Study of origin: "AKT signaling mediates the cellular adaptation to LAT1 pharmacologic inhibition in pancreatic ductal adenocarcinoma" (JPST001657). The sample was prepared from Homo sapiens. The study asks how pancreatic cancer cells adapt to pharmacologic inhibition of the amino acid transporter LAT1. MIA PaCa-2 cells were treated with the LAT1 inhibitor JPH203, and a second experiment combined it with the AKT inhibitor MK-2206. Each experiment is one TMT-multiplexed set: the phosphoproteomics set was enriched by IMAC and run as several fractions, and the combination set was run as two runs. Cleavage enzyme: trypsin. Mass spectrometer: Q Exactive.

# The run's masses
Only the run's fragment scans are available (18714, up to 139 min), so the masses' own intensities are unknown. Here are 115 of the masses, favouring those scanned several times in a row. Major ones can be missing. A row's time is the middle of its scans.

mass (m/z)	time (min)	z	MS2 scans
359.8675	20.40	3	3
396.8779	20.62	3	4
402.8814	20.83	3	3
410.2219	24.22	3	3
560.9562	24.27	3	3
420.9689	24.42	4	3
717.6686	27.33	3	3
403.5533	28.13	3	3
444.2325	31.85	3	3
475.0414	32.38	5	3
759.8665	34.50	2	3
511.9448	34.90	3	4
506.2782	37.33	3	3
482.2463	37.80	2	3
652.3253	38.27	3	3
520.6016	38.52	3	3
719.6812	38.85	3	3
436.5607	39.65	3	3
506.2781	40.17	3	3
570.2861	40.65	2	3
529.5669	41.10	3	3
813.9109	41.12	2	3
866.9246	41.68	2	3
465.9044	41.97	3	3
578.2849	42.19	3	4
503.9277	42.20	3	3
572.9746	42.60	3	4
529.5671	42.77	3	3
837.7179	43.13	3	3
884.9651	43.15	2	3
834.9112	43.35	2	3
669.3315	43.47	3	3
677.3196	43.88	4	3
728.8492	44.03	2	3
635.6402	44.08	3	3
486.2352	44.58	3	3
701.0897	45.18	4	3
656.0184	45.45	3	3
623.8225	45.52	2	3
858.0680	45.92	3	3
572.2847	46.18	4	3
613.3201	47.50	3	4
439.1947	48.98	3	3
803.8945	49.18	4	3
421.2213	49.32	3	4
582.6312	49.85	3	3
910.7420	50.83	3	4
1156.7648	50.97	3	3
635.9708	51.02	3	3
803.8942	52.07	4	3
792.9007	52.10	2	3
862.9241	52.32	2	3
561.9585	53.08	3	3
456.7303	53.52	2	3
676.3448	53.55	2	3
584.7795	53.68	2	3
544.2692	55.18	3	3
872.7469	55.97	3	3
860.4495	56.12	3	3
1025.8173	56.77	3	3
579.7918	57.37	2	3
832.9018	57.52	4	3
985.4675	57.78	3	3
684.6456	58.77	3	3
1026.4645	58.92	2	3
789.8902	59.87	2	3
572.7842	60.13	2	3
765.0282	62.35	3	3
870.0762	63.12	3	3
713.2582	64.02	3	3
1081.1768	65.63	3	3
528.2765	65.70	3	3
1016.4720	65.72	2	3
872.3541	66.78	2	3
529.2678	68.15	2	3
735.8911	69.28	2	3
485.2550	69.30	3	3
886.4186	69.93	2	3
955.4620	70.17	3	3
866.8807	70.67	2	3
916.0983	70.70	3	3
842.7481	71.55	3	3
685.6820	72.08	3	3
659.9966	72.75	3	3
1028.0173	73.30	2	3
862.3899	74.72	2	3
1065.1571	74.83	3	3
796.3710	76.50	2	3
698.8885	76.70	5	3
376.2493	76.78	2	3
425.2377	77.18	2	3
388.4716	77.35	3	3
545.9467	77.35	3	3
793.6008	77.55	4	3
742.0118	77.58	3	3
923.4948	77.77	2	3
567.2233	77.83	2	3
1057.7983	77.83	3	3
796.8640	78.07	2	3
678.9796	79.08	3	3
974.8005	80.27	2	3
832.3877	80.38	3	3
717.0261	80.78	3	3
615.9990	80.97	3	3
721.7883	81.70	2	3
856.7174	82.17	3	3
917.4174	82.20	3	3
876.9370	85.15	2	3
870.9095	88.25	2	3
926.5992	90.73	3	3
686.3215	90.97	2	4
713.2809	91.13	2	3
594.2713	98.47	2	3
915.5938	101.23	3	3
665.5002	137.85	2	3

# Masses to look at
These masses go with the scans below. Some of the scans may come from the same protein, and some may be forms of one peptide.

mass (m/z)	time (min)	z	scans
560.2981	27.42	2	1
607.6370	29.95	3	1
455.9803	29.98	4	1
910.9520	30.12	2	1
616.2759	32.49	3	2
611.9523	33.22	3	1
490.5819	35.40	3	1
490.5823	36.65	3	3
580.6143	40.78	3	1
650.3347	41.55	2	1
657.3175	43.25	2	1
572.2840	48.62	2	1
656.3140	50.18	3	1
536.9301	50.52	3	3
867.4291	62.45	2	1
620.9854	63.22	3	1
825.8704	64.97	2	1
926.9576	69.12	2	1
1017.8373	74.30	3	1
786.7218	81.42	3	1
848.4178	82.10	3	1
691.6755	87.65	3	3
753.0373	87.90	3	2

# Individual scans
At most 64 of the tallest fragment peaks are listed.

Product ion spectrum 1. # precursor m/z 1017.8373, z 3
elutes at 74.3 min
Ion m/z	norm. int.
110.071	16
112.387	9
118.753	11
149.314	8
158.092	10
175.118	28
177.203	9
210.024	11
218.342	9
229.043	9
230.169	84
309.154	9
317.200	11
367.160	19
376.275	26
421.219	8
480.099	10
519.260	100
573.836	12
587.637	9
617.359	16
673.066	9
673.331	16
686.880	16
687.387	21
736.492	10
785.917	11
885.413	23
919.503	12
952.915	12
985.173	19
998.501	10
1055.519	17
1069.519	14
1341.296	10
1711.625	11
Marked peaks: 175.118 -> y1, 617.359 -> y5, 573.836 -> y8++, 686.880 -> y10++, 317.200 -> b1, 519.260 -> b3, 673.331 -> b5, 885.413 -> b7, 998.501 -> b8, 1055.519 -> b9, 158.092 -> y1-NH3, 785.917 -> y12-H3PO4++, 367.160 -> int DPGP, 230.169 -> whole tag, 687.387 -> y10++ isotope
Potential peptides:
1) (tmt)-SSDPGPDIGVVEES(ph)PEK(tmt)GDEISLR picked at isotope +1 [90%]
From: Treslin (TICRR, Q7Z2Z1)

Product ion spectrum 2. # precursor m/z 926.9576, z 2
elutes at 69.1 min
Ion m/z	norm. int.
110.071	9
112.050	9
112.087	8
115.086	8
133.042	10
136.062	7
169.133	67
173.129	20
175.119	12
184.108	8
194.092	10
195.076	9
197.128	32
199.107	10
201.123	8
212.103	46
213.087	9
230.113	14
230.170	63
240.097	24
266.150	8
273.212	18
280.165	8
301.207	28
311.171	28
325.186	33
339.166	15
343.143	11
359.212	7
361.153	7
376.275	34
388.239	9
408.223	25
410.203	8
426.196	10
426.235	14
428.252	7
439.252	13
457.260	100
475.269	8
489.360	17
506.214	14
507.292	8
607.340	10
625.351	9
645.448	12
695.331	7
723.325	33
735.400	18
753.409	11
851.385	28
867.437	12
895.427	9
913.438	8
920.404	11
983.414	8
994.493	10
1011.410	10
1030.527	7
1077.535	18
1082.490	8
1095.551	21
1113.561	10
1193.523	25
Marked peaks: 301.207 -> b1, 388.239 -> b2, 723.325 -> b5, 851.385 -> b6, 1011.410 -> b7, 428.252 -> y4-H2O, 457.260 -> b3-H3PO4, 625.351 -> b5-H3PO4, 753.409 -> b6-H3PO4, 913.438 -> b7-H3PO4, 1113.561 -> b9-H3PO4, 1193.523 -> b9-H2O, 273.212 -> a1, 695.331 -> a5, 983.414 -> a7, 325.186 -> int PVQ, 343.143 -> int C(cam)VT-H2O, 361.153 -> int C(cam)VT, 426.235 -> int TPVQ, 133.042 -> imm. C(cam), 230.170 -> whole tag
Potential peptides:
1) (tmt)-ASS(ph)PAQC(cam)VTPVQTVV [99%]
From: Phosphatidylinositol-3,5-bisphosphate 3-phosphatase MTMR2 (MTMR2, Q13614)

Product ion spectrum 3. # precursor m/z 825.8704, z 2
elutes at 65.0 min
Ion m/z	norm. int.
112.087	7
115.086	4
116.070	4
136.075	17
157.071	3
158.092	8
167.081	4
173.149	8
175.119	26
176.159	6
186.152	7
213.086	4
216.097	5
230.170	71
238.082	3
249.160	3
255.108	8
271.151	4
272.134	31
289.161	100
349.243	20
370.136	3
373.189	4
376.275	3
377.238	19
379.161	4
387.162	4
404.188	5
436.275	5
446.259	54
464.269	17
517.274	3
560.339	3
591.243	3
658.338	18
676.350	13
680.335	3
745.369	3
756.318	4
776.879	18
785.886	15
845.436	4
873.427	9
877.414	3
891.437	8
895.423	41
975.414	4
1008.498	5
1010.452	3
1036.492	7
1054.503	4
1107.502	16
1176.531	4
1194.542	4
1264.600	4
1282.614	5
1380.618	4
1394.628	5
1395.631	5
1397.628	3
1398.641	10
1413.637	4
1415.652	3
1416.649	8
Marked peaks: 175.119 -> y1, 289.161 -> y2, 404.188 -> y3, 517.274 -> y4, 680.335 -> y5, 895.423 -> y7, 1010.452 -> y8, 1107.502 -> y9, 377.238 -> b1, 756.318 -> b4, 158.092 -> y1-NH3, 271.151 -> y2-H2O, 272.134 -> y2-NH3, 387.162 -> y3-NH3, 877.414 -> y7-H2O, 1176.531 -> y10-H3PO4, 446.259 -> b2-H3PO4, 658.338 -> b4-H3PO4, 745.369 -> b5-H3PO4, 873.427 -> b6-H3PO4, 1036.492 -> b7-H3PO4, 1264.600 -> b9-H3PO4, 349.243 -> a1, 776.879 -> p-H3PO4++, 213.086 -> int PD, 216.097 -> int SQ, 379.161 -> int SQY, 591.243 -> int PDSQY, 112.087 -> imm. R-NH3, 136.075 -> imm. Y, 230.170 -> whole tag
Potential peptides:
1) (tmt)-FS(ph)PDSQYIDNR [99%]
From: Partitioning defective 3 homolog (PARD3, Q8TEW0)

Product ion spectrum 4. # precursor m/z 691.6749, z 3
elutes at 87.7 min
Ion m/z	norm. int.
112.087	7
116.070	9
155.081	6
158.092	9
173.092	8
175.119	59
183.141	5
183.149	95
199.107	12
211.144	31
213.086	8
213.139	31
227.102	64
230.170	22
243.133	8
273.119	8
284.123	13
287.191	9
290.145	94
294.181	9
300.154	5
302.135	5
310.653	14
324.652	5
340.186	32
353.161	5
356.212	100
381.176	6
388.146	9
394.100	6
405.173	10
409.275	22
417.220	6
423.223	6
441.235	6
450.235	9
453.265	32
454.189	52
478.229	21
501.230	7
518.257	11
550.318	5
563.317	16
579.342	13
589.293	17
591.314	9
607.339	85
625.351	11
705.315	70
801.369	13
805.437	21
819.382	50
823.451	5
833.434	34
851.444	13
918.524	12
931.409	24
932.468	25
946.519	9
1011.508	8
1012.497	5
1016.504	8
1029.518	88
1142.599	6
Marked peaks: 175.119 -> y1, 290.145 -> y2, 405.173 -> y3, 518.257 -> y4, 589.293 -> y5, 819.382 -> y7, 932.468 -> y8, 1029.518 -> y9, 1142.599 -> y10, 287.191 -> b1, 454.189 -> b2, 705.315 -> b5, 931.409 -> b7, 158.092 -> y1-NH3, 273.119 -> y2-NH3, 388.146 -> y3-NH3, 501.230 -> y4-NH3, 801.369 -> y7-H2O, 1011.508 -> y9-H2O, 1012.497 -> y9-NH3, 356.212 -> b2-H3PO4, 453.265 -> b3-H3PO4, 550.318 -> b4-H3PO4, 607.339 -> b5-H3PO4, 833.434 -> b7-H3PO4, 946.519 -> b8-H3PO4, 155.081 -> int PG, 173.092 -> int TA, 183.149 -> int LP-CO, 199.107 -> int PE-CO, 211.144 -> int LP, 227.102 -> int PE, 243.133 -> int EL, 284.123 -> int GPE, 300.154 -> int ALD, 302.135 -> int ETA, 340.186 -> int PEL, 381.176 -> int PGPE, 441.235 -> int PIET, 478.229 -> int PPGPE, 591.314 -> int PPGPEL, 625.351 -> int PIETAL, 112.087 -> imm. R-NH3, 230.170 -> whole tag
Potential peptides:
1) (tmt)-GS(ph)PPGPELPIETALDDR [99%]
From: Partitioning defective 3 homolog (PARD3, Q8TEW0)

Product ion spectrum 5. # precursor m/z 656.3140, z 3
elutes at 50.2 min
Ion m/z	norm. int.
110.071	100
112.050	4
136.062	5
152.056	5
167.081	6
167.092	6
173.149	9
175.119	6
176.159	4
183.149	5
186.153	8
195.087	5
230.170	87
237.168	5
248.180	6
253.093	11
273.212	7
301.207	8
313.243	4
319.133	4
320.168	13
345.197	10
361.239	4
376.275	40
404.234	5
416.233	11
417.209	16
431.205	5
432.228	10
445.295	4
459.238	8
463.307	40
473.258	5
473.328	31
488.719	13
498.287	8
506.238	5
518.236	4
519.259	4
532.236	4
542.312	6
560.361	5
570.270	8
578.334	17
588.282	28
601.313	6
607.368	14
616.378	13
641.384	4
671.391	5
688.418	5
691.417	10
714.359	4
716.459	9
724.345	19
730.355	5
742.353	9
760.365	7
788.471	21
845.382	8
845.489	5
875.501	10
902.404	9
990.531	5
Marked peaks: 376.275 -> y1, 463.307 -> y2, 578.334 -> y3, 691.417 -> y4, 788.471 -> y5, 875.501 -> y6, 990.531 -> y7, 345.197 -> b1, 432.228 -> b2, 519.259 -> b3, 445.295 -> y2-H2O, 588.282 -> b4-H3PO4, 742.353 -> b6-H3PO4, 404.234 -> a2, 167.092 -> int GH-CO, 195.087 -> int GH, 253.093 -> int HD, 110.071 -> imm. H, 230.170 -> whole tag
Potential peptides:
1) (tmt)-DSSS(ph)PGHDSPLDSK(tmt) [85%]
From: Treslin (TICRR, Q7Z2Z1)

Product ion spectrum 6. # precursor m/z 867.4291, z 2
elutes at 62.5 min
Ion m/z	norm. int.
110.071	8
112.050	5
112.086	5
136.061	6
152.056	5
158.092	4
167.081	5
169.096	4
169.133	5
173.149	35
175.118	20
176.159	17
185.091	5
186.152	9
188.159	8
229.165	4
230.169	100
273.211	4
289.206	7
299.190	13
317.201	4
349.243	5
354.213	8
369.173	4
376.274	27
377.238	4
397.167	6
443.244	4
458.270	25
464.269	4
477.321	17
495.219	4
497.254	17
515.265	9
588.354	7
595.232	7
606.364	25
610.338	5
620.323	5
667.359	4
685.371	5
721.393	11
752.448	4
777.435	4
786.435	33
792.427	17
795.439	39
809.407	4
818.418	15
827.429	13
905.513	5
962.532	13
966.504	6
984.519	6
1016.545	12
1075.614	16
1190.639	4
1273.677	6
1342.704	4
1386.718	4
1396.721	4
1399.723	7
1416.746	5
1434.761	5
Marked peaks: 376.274 -> y1, 477.321 -> y2, 606.364 -> y3, 721.393 -> y4, 792.427 -> y5, 905.513 -> y6, 962.532 -> y7, 1075.614 -> y8, 1190.639 -> y9, 397.167 -> b1, 588.354 -> y3-H2O, 1273.677 -> y10-CH4SO, 595.232 -> b3-CH4SO, 369.173 -> a1, 230.169 -> whole tag
Potential peptides:
1) (tmt)-S(ph)M(ox)DLGIADETK(tmt) [99%]
From: Partitioning defective 3 homolog (PARD3, Q8TEW0)

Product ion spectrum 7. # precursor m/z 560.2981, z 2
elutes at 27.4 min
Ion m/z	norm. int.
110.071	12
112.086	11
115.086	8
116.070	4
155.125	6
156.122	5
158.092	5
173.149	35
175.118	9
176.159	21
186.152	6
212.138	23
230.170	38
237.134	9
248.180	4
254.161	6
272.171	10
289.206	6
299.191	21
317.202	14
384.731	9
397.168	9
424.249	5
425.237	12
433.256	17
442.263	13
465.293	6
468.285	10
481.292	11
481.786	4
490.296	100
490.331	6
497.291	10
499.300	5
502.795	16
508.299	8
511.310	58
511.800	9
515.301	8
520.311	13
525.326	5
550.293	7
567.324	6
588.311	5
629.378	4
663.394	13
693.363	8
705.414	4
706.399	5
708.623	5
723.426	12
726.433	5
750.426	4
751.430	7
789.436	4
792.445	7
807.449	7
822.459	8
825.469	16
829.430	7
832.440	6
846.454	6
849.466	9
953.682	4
Marked peaks: 175.118 -> y1, 272.171 -> y2, 525.326 -> y4, 723.426 -> y6, 397.168 -> b1, 158.092 -> y1-NH3, 254.161 -> y2-H2O, 508.299 -> y4-NH3, 705.414 -> y6-H2O, 706.399 -> y6-NH3, 497.291 -> b3-H3PO4, 424.249 -> b6-H3PO4++, 511.310 -> p-H3PO4++, 112.086 -> imm. R-NH3, 230.170 -> whole tag
Potential peptides:
1) (tmt)-S(ph)PTPRPR [98%]
From: Beta-parvin (PARVB, Q9HBI1)

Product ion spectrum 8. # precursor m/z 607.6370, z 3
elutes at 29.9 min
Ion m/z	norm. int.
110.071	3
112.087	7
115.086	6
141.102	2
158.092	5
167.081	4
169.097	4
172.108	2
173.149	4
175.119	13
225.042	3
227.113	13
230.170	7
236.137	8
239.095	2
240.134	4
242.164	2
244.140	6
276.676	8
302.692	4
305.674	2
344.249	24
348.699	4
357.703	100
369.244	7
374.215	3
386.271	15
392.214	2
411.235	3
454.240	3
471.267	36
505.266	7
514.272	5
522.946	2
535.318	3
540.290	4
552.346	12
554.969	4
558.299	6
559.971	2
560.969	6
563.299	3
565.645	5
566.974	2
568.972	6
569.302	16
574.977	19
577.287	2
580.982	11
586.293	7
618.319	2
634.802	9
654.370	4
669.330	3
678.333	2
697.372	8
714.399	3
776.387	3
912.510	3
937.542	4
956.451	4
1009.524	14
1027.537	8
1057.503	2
Marked peaks: 175.119 -> y1, 374.215 -> y4, 471.267 -> y5, 236.137 -> y5++, 714.399 -> y7, 357.703 -> y7++, 586.293 -> y12++, 386.271 -> b1, 242.164 -> b2++, 158.092 -> y1-NH3, 454.240 -> y5-NH3, 305.674 -> y6-NH3++, 697.372 -> y7-NH3, 348.699 -> y7-H2O++, 956.451 -> y10-NH3, 1057.503 -> y11-NH3, 577.287 -> y12-H2O++, 669.330 -> y14-H3PO4++, 552.346 -> b3-H3PO4, 276.676 -> b3-H3PO4++, 1009.524 -> b8-H3PO4, 505.266 -> b8-H3PO4++, 574.977 -> p-H3PO4+++, 141.102 -> int PA-CO, 169.097 -> int PA, 240.134 -> int PAA, 244.140 -> int SR, 112.087 -> imm. R-NH3, 230.170 -> whole tag
Potential peptides:
1) (tmt)-RPS(ph)PTSGDSRPAAGR [99%]
From: RNA exonuclease 1 homolog (REXO1, Q8N1G1)

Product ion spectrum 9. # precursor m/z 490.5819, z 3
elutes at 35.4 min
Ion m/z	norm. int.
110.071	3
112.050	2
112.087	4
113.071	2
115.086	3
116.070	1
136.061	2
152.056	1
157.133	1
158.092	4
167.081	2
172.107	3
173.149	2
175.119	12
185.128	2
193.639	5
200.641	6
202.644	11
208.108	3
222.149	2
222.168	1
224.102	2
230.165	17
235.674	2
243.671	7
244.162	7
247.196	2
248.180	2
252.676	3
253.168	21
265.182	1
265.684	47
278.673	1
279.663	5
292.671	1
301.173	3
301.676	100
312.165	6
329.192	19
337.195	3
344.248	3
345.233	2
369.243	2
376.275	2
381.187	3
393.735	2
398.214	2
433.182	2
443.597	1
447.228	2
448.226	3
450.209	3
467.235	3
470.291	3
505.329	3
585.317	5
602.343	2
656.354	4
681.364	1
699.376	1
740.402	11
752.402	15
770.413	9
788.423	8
Marked peaks: 175.119 -> y1, 329.192 -> y3, 193.639 -> b1++, 244.162 -> b2++, 602.343 -> b3, 301.676 -> b3++, 337.195 -> b4++, 393.735 -> b5++, 158.092 -> y1-NH3, 312.165 -> y3-NH3, 398.214 -> y4-H3PO4, 699.376 -> y7-H3PO4, 770.413 -> y8-H3PO4, 470.291 -> b2-NH3, 585.317 -> b3-NH3, 292.671 -> b3-H2O++, 656.354 -> b4-NH3, 157.133 -> int AL-CO, 185.128 -> int AL, 112.087 -> imm. R-NH3
Potential peptides:
1) (tmt)-RTDALTSS(ph)PGR [80%]
2) (tmt)-RTDALTS(ph)SPGR [10%]
3) (tmt)-RTDALT(ph)SSPGR [10%]
Same sequence; the site is what is uncertain.
From: DNA replication licensing factor MCM2 (MCM2, P49736)

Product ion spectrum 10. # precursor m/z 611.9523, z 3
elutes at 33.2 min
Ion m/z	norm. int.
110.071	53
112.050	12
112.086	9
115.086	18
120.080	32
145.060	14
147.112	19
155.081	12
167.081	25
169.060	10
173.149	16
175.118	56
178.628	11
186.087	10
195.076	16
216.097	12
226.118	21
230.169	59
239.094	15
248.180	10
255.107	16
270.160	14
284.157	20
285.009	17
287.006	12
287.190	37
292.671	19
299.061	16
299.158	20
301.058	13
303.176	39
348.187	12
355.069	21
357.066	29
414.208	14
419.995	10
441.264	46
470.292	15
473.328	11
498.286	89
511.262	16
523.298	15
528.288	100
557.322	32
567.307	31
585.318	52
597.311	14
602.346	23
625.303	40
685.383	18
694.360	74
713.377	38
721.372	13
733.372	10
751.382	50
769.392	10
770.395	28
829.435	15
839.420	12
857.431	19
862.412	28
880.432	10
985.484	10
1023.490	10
Marked peaks: 175.118 -> y1, 303.176 -> y3, 528.288 -> y5, 287.190 -> b1, 441.264 -> b3, 498.286 -> b4, 585.318 -> b5, 713.377 -> b6, 770.395 -> b7, 857.431 -> b8, 985.484 -> b9, 414.208 -> y4-NH3, 511.262 -> y5-NH3, 597.311 -> y6-H3PO4, 299.158 -> y6-H3PO4++, 694.360 -> y7-H3PO4, 751.382 -> y8-H3PO4, 1023.490 -> y11-H3PO4, 567.307 -> b5-H2O, 839.420 -> b8-H2O, 470.292 -> a4, 557.322 -> a5, 685.383 -> a6, 829.435 -> a8, 145.060 -> int GS, 155.081 -> int PG, 186.087 -> int QG, 216.097 -> int SQ, 226.118 -> int PQ, 112.086 -> imm. R-NH3, 230.169 -> whole tag
Potential peptides:
1) (tmt)-GPGGSQGSQGPS(ph)PQGAR [99%]
From: Non-structural maintenance of chromosomes element 3 homolog (NSMCE3, Q96MG7)

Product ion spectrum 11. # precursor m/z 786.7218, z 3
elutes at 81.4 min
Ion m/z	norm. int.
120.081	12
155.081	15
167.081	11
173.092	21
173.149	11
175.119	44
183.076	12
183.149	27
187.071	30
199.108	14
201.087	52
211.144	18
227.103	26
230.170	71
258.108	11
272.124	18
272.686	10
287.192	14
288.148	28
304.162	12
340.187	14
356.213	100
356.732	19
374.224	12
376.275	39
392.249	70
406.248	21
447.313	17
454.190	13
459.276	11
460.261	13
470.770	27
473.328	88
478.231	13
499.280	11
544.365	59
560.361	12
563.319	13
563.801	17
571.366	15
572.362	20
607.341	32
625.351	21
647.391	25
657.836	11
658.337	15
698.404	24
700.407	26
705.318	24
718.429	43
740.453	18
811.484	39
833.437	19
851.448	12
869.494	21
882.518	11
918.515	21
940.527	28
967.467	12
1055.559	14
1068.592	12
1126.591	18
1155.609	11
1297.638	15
Compared with scan 4, this peptide measures about 285.14 Da heavier. The peaks in common include scan 4's b1, b2, b5 and y1.
Marked peaks: 175.119 -> y1, 304.162 -> y2, 460.261 -> y3, 288.148 -> y4++, 657.836 -> y11++, 287.192 -> b1, 454.190 -> b2, 705.318 -> b5, 1297.638 -> y11-NH3, 356.213 -> b2-H3PO4, 607.341 -> b5-H3PO4, 833.437 -> b7-H3PO4, 340.187 -> int PEL, 478.231 -> int PPGPE, 625.351 -> int PIETAL, 230.170 -> whole tag, 658.337 -> y11++ isotope
Potential peptides:
1) (tmt)-GS(ph)PPGPELPIETALDDRER [99%]
From: Partitioning defective 3 homolog (PARD3, Q8TEW0)

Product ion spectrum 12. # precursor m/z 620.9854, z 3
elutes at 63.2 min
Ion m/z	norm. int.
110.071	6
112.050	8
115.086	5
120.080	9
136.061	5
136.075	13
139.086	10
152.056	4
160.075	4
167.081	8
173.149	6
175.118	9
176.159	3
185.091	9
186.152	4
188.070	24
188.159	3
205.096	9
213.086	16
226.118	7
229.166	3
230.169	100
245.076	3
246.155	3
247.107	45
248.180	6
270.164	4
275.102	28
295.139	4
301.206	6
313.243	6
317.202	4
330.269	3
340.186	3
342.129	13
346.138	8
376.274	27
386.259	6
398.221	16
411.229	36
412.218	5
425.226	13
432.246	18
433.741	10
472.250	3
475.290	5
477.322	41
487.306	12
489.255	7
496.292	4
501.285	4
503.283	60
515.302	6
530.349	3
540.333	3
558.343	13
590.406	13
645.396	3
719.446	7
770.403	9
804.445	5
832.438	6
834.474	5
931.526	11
Marked peaks: 376.274 -> y1, 477.322 -> y2, 590.406 -> y3, 719.446 -> y4, 834.474 -> y5, 931.526 -> y6, 275.102 -> b2-H3PO4, 346.138 -> b3-H3PO4, 832.438 -> b5-H3PO4, 342.129 -> int PDE, 540.333 -> int AEK(tmt)-H2O, 558.343 -> int AEK(tmt), 136.075 -> imm. Y, 230.169 -> whole tag
Potential peptides:
1) (ac)-S(ph)YAEK(tmt)PDEITK(tmt) [99%]
From: Glucose-induced degradation protein 8 homolog (GID8, Q9NWU2)

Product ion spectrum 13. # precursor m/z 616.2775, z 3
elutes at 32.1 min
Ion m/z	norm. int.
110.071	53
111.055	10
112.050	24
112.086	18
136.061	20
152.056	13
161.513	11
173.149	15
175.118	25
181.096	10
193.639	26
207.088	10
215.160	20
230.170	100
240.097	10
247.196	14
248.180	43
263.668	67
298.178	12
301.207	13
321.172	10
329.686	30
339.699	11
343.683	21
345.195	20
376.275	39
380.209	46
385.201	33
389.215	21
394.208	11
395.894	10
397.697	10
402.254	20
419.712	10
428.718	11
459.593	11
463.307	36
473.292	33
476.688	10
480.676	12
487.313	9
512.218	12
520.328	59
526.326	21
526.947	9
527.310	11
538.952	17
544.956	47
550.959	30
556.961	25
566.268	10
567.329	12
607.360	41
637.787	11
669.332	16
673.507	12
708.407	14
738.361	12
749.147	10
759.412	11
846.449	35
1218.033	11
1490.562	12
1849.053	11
Marked peaks: 376.275 -> y1, 463.307 -> y2, 520.328 -> y3, 607.360 -> y4, 708.407 -> y5, 193.639 -> b1++, 389.215 -> y6-H3PO4++, 526.326 -> b3-H3PO4, 263.668 -> b3-H3PO4++, 343.683 -> b4-H3PO4++, 394.208 -> b5-H3PO4++, 112.086 -> imm. R-NH3, 230.170 -> whole tag
Potential peptides:
1) (tmt)-RAS(ph)C(cam)TSS(ph)TSGSK(tmt) [55%]
2) (tmt)-RAS(ph)C(cam)TS(ph)STSGSK(tmt) [35%]
Same sequence; the site is what is uncertain.
From: Glycogen [starch] synthase, muscle (GYS1, P13807)

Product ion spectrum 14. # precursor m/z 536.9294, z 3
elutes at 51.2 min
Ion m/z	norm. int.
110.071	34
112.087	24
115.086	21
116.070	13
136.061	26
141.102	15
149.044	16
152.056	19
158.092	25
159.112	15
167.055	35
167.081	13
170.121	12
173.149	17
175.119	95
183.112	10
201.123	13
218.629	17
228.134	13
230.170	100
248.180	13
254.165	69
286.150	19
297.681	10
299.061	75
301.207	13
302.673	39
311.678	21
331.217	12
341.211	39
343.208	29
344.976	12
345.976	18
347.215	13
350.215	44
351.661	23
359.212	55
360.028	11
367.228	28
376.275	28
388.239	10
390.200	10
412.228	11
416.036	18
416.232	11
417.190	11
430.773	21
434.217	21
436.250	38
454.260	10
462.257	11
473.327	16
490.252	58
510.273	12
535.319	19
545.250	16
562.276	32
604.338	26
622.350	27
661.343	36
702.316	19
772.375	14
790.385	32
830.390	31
Marked peaks: 175.119 -> y1, 434.217 -> y3, 562.276 -> y4, 661.343 -> y5, 790.385 -> y6, 367.228 -> b1, 158.092 -> y1-NH3, 286.150 -> y2-NH3, 417.190 -> y3-NH3, 545.250 -> y4-NH3, 772.375 -> y6-H2O, 436.250 -> b2-H3PO4, 218.629 -> b2-H3PO4++, 535.319 -> b3-H3PO4, 622.350 -> b4-H3PO4, 702.316 -> b4-H2O, 311.678 -> b4-H3PO4++, 351.661 -> b4-H2O++, 110.071 -> imm. H, 112.087 -> imm. R-NH3, 230.170 -> whole tag
Potential peptides:
1) (tmt)-HS(ph)VSVEVQMQR [70%]
2) (tmt)-HSVS(ph)VEVQMQR [30%]
Same sequence; the site is what is uncertain.
From: Partitioning defective 3 homolog (PARD3, Q8TEW0)

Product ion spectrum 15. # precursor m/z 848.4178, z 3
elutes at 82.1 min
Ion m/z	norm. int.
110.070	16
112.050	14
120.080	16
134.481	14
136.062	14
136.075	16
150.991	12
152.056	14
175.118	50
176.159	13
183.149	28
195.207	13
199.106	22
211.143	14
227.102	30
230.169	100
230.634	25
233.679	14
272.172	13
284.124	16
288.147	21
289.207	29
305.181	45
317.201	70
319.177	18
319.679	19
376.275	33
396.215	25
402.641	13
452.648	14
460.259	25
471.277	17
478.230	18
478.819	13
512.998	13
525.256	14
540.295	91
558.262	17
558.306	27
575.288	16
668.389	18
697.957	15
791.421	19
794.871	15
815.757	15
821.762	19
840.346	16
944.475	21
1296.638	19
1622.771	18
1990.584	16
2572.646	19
Marked peaks: 175.118 -> y1, 460.259 -> y3, 230.634 -> y3++, 575.288 -> y4, 288.147 -> y4++, 317.201 -> b1, 471.277 -> b3, 558.262 -> y4-NH3, 1296.638 -> y11-H2O, 944.475 -> y17-NH3++, 540.295 -> b4-H3PO4, 791.421 -> b7-H3PO4, 289.207 -> a1, 284.124 -> int GPE, 478.230 -> int PPGPE, 230.169 -> whole tag
Potential peptides:
1) (tmt)-SPGS(ph)PPGPELPIETALDDRER picked at isotope +1 [55%]
2) (tmt)-SPGSPPGPELPIET(ph)ALDDRER picked at isotope +1 [35%]
Same sequence; the site is what is uncertain.
From: Partitioning defective 3 homolog (PARD3, Q8TEW0)

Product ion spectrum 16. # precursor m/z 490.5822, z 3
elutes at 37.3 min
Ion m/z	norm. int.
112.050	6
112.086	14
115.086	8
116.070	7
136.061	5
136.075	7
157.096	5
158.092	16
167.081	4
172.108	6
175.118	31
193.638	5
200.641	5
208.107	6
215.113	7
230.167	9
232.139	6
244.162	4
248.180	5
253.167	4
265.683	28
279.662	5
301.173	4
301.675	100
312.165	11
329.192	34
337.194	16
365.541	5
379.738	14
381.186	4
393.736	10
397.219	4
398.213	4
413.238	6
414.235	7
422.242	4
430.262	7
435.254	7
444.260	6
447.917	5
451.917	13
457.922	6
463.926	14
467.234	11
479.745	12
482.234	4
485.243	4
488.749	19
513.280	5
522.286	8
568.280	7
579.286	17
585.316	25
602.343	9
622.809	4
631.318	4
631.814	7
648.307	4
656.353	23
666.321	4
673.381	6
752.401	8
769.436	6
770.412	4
Marked peaks: 175.118 -> y1, 232.139 -> y2, 329.192 -> y3, 193.638 -> b1++, 244.162 -> b2++, 602.343 -> b3, 301.675 -> b3++, 673.381 -> b4, 337.194 -> b4++, 393.736 -> b5++, 444.260 -> b6++, 648.307 -> b10++, 158.092 -> y1-NH3, 215.113 -> y2-NH3, 312.165 -> y3-NH3, 398.213 -> y4-H3PO4, 485.243 -> y5-H3PO4, 770.412 -> y8-H3PO4, 585.316 -> b3-NH3, 656.353 -> b4-NH3, 769.436 -> b5-NH3, 435.254 -> b6-H2O++, 522.286 -> b8-H3PO4++, 457.922 -> p-H3PO4+++, 112.086 -> imm. R-NH3
Potential peptides:
1) (tmt)-RTDALTSS(ph)PGR [90%]
2) (tmt)-RTDALTS(ph)SPGR [10%]
Same sequence; the site is what is uncertain.
From: DNA replication licensing factor MCM2 (MCM2, P49736)

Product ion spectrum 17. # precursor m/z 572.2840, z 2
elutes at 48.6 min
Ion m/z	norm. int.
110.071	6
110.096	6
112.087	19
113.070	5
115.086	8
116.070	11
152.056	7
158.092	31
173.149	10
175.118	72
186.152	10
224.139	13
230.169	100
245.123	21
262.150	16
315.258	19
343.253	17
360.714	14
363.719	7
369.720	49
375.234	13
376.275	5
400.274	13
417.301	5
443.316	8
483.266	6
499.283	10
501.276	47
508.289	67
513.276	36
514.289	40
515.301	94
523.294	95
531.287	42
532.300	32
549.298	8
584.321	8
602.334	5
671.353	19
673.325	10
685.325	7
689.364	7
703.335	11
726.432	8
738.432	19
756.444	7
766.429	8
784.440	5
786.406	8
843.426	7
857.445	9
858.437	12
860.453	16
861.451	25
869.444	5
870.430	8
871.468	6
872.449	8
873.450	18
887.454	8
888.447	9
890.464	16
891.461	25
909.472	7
Marked peaks: 175.118 -> y1, 262.150 -> y2, 375.234 -> y3, 343.253 -> b1, 400.274 -> b2, 515.301 -> b3, 602.334 -> b4, 158.092 -> y1-NH3, 245.123 -> y2-NH3, 531.287 -> y5-H3PO4, 703.335 -> y7-H3PO4, 584.321 -> b4-H2O, 671.353 -> b5-H3PO4, 784.440 -> b6-H3PO4, 871.468 -> b7-H3PO4, 315.258 -> a1, 523.294 -> p-H3PO4++, 112.087 -> imm. R-NH3, 230.169 -> whole tag
Potential peptides:
1) (tmt)-LGDSS(ph)LSR [95%]
From: Eukaryotic translation initiation factor 3 subunit A (EIF3A, Q14152)

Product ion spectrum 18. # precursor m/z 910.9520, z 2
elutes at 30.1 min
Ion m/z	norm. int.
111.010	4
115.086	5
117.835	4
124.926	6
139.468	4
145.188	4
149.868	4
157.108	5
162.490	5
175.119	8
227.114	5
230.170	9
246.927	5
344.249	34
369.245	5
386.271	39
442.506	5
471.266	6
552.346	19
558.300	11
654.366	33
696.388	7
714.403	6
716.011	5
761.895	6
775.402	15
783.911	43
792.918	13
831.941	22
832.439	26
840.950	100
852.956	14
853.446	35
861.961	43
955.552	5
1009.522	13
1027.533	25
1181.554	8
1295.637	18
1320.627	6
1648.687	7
The same neutral mass as scan 8, at another charge and at about the same time. A modification may sit on another residue here, which would move the fragments between the two sites. The peaks in common include that scan's b1, y1 and y5.
Marked peaks: 175.119 -> y1, 471.266 -> y5, 386.271 -> b1, 1027.533 -> b8, 157.108 -> y1-H2O, 696.388 -> y7-H3PO4, 552.346 -> b3-H2O, 1009.522 -> b8-H2O, 861.961 -> p-H3PO4++, 230.170 -> whole tag
Potential peptides:
1) (tmt)-RPSPTSGDS(ph)RPAAGR [70%]
2) (tmt)-RPS(ph)PTSGDSRPAAGR [10%]
Same sequence; the site is what is uncertain.
From: RNA exonuclease 1 homolog (REXO1, Q8N1G1)

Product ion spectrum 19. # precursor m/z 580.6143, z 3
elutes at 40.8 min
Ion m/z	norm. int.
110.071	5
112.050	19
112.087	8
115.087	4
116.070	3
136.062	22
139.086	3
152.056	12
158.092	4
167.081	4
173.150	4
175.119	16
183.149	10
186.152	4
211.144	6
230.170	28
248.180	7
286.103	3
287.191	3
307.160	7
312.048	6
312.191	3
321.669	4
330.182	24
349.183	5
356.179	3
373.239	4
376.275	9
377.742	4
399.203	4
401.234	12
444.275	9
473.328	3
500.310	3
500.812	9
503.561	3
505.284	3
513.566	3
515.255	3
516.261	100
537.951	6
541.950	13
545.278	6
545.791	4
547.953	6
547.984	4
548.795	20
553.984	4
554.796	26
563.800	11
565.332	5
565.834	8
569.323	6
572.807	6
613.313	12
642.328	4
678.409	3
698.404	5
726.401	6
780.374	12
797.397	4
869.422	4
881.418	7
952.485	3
Marked peaks: 175.119 -> y1, 349.183 -> y3, 505.284 -> y4, 330.182 -> y6++, 287.191 -> b1, 401.234 -> b2, 516.261 -> b3, 613.313 -> b4, 726.401 -> b5, 158.092 -> y1-NH3, 545.278 -> y5-NH3, 642.328 -> y6-NH3, 321.669 -> y6-NH3++, 563.800 -> y11-H3PO4++, 373.239 -> a2, 698.404 -> a5, 547.953 -> p-H3PO4+++, 312.191 -> int PLT, 112.087 -> imm. R-NH3, 230.170 -> whole tag
Potential peptides:
1) (tmt)-GNDPLTSS(ph)PGRSSR [65%]
2) (tmt)-GNDPLTS(ph)SPGRSSR [20%]
3) (tmt)-GNDPLT(ph)SSPGRSSR [15%]
Same sequence; the site is what is uncertain.
From: DNA replication licensing factor MCM2 (MCM2, P49736)

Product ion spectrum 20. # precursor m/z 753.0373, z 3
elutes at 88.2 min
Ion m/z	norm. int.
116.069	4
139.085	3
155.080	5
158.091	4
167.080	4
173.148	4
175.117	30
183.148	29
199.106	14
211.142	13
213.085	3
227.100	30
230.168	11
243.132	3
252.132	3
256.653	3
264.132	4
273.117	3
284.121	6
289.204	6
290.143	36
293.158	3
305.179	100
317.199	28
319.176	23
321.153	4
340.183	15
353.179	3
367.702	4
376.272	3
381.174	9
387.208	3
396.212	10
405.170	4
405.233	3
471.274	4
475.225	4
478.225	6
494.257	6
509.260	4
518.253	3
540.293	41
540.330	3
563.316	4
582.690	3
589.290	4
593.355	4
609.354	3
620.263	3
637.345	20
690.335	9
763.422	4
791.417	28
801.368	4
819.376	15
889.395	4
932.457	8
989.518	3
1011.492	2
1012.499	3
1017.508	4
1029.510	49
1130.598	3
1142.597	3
Compared with scan 4, this peptide measures about 184.09 Da heavier. The peaks in common include that scan's y2, y3, y4, y5, y7, y8, y9 and y10. Moved by the same mass: scan 4's b1 to 471.274 (b3 here), b5 to 889.395 (b7 here).
Marked peaks: 175.117 -> y1, 290.143 -> y2, 405.170 -> y3, 518.253 -> y4, 589.290 -> y5, 690.335 -> y6, 819.376 -> y7, 932.457 -> y8, 1029.510 -> y9, 1142.597 -> y10, 317.199 -> b1, 471.274 -> b3, 889.395 -> b7, 158.091 -> y1-NH3, 273.117 -> y2-NH3, 801.368 -> y7-H2O, 1011.492 -> y9-H2O, 540.293 -> b4-H3PO4, 620.263 -> b4-H2O, 637.345 -> b5-H3PO4, 791.417 -> b7-H3PO4, 1017.508 -> b9-H3PO4, 1130.598 -> b10-H3PO4, 289.204 -> a1, 155.080 -> int PG, 183.148 -> int LP-CO, 199.106 -> int PE-CO, 211.142 -> int LP, 227.100 -> int PE, 243.132 -> int EL, 252.132 -> int PPG, 284.121 -> int GPE, 340.183 -> int PEL, 381.174 -> int PGPE, 478.225 -> int PPGPE, 494.257 -> int PGPEL, 230.168 -> whole tag, 1012.499 -> y9-H2O isotope
Potential peptides:
1) (tmt)-SPGS(ph)PPGPELPIETALDDR [99%]
From: Partitioning defective 3 homolog (PARD3, Q8TEW0)

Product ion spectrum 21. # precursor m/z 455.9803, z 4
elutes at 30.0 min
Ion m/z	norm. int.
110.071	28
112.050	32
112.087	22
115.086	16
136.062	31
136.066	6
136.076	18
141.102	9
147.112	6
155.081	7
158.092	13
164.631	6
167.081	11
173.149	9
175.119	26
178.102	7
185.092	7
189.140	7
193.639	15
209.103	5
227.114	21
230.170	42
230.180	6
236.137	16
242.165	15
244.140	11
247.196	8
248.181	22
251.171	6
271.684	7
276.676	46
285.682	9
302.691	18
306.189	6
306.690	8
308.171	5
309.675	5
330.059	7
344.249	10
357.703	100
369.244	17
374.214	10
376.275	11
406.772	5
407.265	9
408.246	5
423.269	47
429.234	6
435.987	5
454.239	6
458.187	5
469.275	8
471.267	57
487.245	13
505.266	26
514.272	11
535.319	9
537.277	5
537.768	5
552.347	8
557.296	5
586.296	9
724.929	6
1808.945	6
The same neutral mass as scan 8, at another charge and at about the same time. The peaks in common include that scan's b2++, y1, y4, y5, y5++, y7++ and y12++.
Marked peaks: 175.119 -> y1, 374.214 -> y4, 471.267 -> y5, 236.137 -> y5++, 357.703 -> y7++, 487.245 -> y10++, 537.768 -> y11++, 586.296 -> y12++, 193.639 -> b1++, 242.165 -> b2++, 158.092 -> y1-NH3, 454.239 -> y5-NH3, 552.347 -> b3-H3PO4, 276.676 -> b3-H3PO4++, 505.266 -> b8-H3PO4++, 458.187 -> int PTSGD, 112.087 -> imm. R-NH3, 230.170 -> whole tag
Potential peptides:
1) (tmt)-RPS(ph)PTSGDSRPAAGR [98%]
From: RNA exonuclease 1 homolog (REXO1, Q8N1G1)

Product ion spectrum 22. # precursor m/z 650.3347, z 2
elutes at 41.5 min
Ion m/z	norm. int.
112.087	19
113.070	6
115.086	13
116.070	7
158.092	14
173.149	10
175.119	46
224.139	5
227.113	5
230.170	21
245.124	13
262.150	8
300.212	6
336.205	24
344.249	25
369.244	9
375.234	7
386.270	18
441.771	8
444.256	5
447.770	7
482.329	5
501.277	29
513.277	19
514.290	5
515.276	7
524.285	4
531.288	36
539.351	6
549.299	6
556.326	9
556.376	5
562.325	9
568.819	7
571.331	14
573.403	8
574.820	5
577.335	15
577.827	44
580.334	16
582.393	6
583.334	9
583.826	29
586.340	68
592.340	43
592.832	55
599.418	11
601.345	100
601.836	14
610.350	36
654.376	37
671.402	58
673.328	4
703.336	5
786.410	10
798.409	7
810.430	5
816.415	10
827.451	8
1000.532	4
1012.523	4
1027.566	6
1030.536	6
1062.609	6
Compared with scan 17, this peptide measures about 156.10 Da heavier. Shared peaks include scan 17's y1, y2 and y3. Moved by the same mass: scan 17's b2 to 556.376 (b3 here), b3 to 671.402 (b4 here).
Marked peaks: 175.119 -> y1, 262.150 -> y2, 375.234 -> y3, 386.270 -> b1, 556.376 -> b3, 671.402 -> b4, 336.205 -> b4++, 158.092 -> y1-NH3, 245.124 -> y2-NH3, 444.256 -> y4-H3PO4, 531.288 -> y5-H3PO4, 703.336 -> y7-H3PO4, 816.415 -> y8-H3PO4, 482.329 -> b2-NH3, 539.351 -> b3-NH3, 654.376 -> b4-NH3, 827.451 -> b6-H3PO4, 1027.566 -> b8-H3PO4, 514.290 -> b8-H3PO4++, 601.345 -> p-H3PO4++, 112.087 -> imm. R-NH3, 230.170 -> whole tag
Potential peptides:
1) (tmt)-RLGDSS(ph)LSR [90%]
2) (tmt)-RLGDS(ph)SLSR [5%]
Same sequence; the site is what is uncertain.
From: Eukaryotic translation initiation factor 3 subunit A (EIF3A, Q14152)

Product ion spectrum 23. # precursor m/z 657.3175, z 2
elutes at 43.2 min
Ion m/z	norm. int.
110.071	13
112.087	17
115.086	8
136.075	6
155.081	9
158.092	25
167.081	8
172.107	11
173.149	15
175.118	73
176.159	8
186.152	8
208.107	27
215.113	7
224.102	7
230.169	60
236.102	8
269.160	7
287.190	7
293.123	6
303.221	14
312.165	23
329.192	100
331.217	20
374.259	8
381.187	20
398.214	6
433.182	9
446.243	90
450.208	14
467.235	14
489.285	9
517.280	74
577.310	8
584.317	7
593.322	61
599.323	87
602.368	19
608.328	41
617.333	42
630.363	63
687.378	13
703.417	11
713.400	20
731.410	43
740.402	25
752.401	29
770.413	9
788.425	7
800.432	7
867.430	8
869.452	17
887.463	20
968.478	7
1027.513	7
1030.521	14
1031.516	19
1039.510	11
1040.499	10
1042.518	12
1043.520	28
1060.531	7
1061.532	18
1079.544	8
Compared with scan 16, this peptide measures about 156.10 Da lighter. The peaks in common include scan 16's y1 and y3. Moved by the same mass: that scan's b3 to 446.243 (b2 here), b4 to 517.280 (b3 here).
Marked peaks: 175.118 -> y1, 329.192 -> y3, 331.217 -> b1, 446.243 -> b2, 517.280 -> b3, 630.363 -> b4, 731.410 -> b5, 158.092 -> y1-NH3, 215.113 -> y2-NH3, 312.165 -> y3-NH3, 398.214 -> y4-H3PO4, 770.413 -> y8-H3PO4, 713.400 -> b5-H2O, 800.432 -> b6-H2O, 887.463 -> b7-H3PO4, 303.221 -> a1, 489.285 -> a3, 602.368 -> a4, 703.417 -> a5, 608.328 -> p-H3PO4++, 155.081 -> int PG, 112.087 -> imm. R-NH3, 230.169 -> whole tag
Potential peptides:
1) (tmt)-TDALTSS(ph)PGR [95%]
From: DNA replication licensing factor MCM2 (MCM2, P49736)

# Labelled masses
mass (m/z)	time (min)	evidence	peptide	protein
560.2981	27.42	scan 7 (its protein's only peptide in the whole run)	(tmt)-S(ph)PTPRPR	PARVB (rests on one peptide)
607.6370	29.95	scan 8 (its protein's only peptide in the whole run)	(tmt)-RPS(ph)PTSGDSRPAAGR	REXO1 (rests on one peptide)
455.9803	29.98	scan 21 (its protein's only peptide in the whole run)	(tmt)-RPS(ph)PTSGDSRPAAGR	REXO1 (rests on one peptide)
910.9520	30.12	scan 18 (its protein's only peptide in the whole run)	(tmt)-RPSPTSGDS(ph)RPAAGR (site uncertain)	REXO1 (rests on one peptide)
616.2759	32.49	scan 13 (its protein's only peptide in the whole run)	(tmt)-RAS(ph)C(cam)TSS(ph)TSGSK(tmt) (site uncertain)	GYS1 (rests on one peptide)
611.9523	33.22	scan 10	(tmt)-GPGGSQGSQGPS(ph)PQGAR	NSMCE3
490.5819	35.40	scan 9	(tmt)-RTDALTSS(ph)PGR (site uncertain)	MCM2
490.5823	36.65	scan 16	(tmt)-RTDALTSS(ph)PGR (site uncertain)	MCM2
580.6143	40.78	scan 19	(tmt)-GNDPLTSS(ph)PGRSSR (site uncertain)	MCM2
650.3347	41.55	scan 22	(tmt)-RLGDSS(ph)LSR (site uncertain)	EIF3A
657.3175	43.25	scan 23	(tmt)-TDALTSS(ph)PGR	MCM2
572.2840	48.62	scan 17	(tmt)-LGDSS(ph)LSR	EIF3A
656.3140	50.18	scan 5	(tmt)-DSSS(ph)PGHDSPLDSK(tmt)	TICRR
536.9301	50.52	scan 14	(tmt)-HS(ph)VSVEVQMQR (site uncertain)	PARD3
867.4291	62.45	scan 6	(tmt)-S(ph)M(ox)DLGIADETK(tmt)	PARD3
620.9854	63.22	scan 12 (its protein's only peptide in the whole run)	(ac)-S(ph)YAEK(tmt)PDEITK(tmt)	GID8 (rests on one peptide)
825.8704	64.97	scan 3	(tmt)-FS(ph)PDSQYIDNR	PARD3
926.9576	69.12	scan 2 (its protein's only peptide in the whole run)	(tmt)-ASS(ph)PAQC(cam)VTPVQTVV	MTMR2 (rests on one peptide)
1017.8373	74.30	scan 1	(tmt)-SSDPGPDIGVVEES(ph)PEK(tmt)GDEISLR picked at isotope +1	TICRR
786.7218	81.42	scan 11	(tmt)-GS(ph)PPGPELPIETALDDRER	PARD3
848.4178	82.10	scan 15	(tmt)-SPGS(ph)PPGPELPIETALDDRER picked at isotope +1 (site uncertain)	PARD3
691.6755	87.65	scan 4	(tmt)-GS(ph)PPGPELPIETALDDR	PARD3
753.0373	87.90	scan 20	(tmt)-SPGS(ph)PPGPELPIETALDDR	PARD3

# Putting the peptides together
- Scans 1 and 5: 2 peptides of Treslin (TICRR, Q7Z2Z1). These scans cover residues 988-1011 and 1159-1172 of its 1910 residues.
- Scans 3, 4, 6, 11, 14, 15 and 20: 7 peptides of Partitioning defective 3 homolog (PARD3, Q8TEW0). These scans cover residues 382-392, 692-712, 852-862 and 1195-1205 of its 1356 residues.
- Scans 9, 16, 19 and 23: 3 peptides of DNA replication licensing factor MCM2 (MCM2, P49736). These scans cover residues 20-44 of its 904 residues.
- Scans 17 and 22: 2 peptides of Eukaryotic translation initiation factor 3 subunit A (EIF3A, Q14152). These scans cover residues 877-885 of its 1382 residues.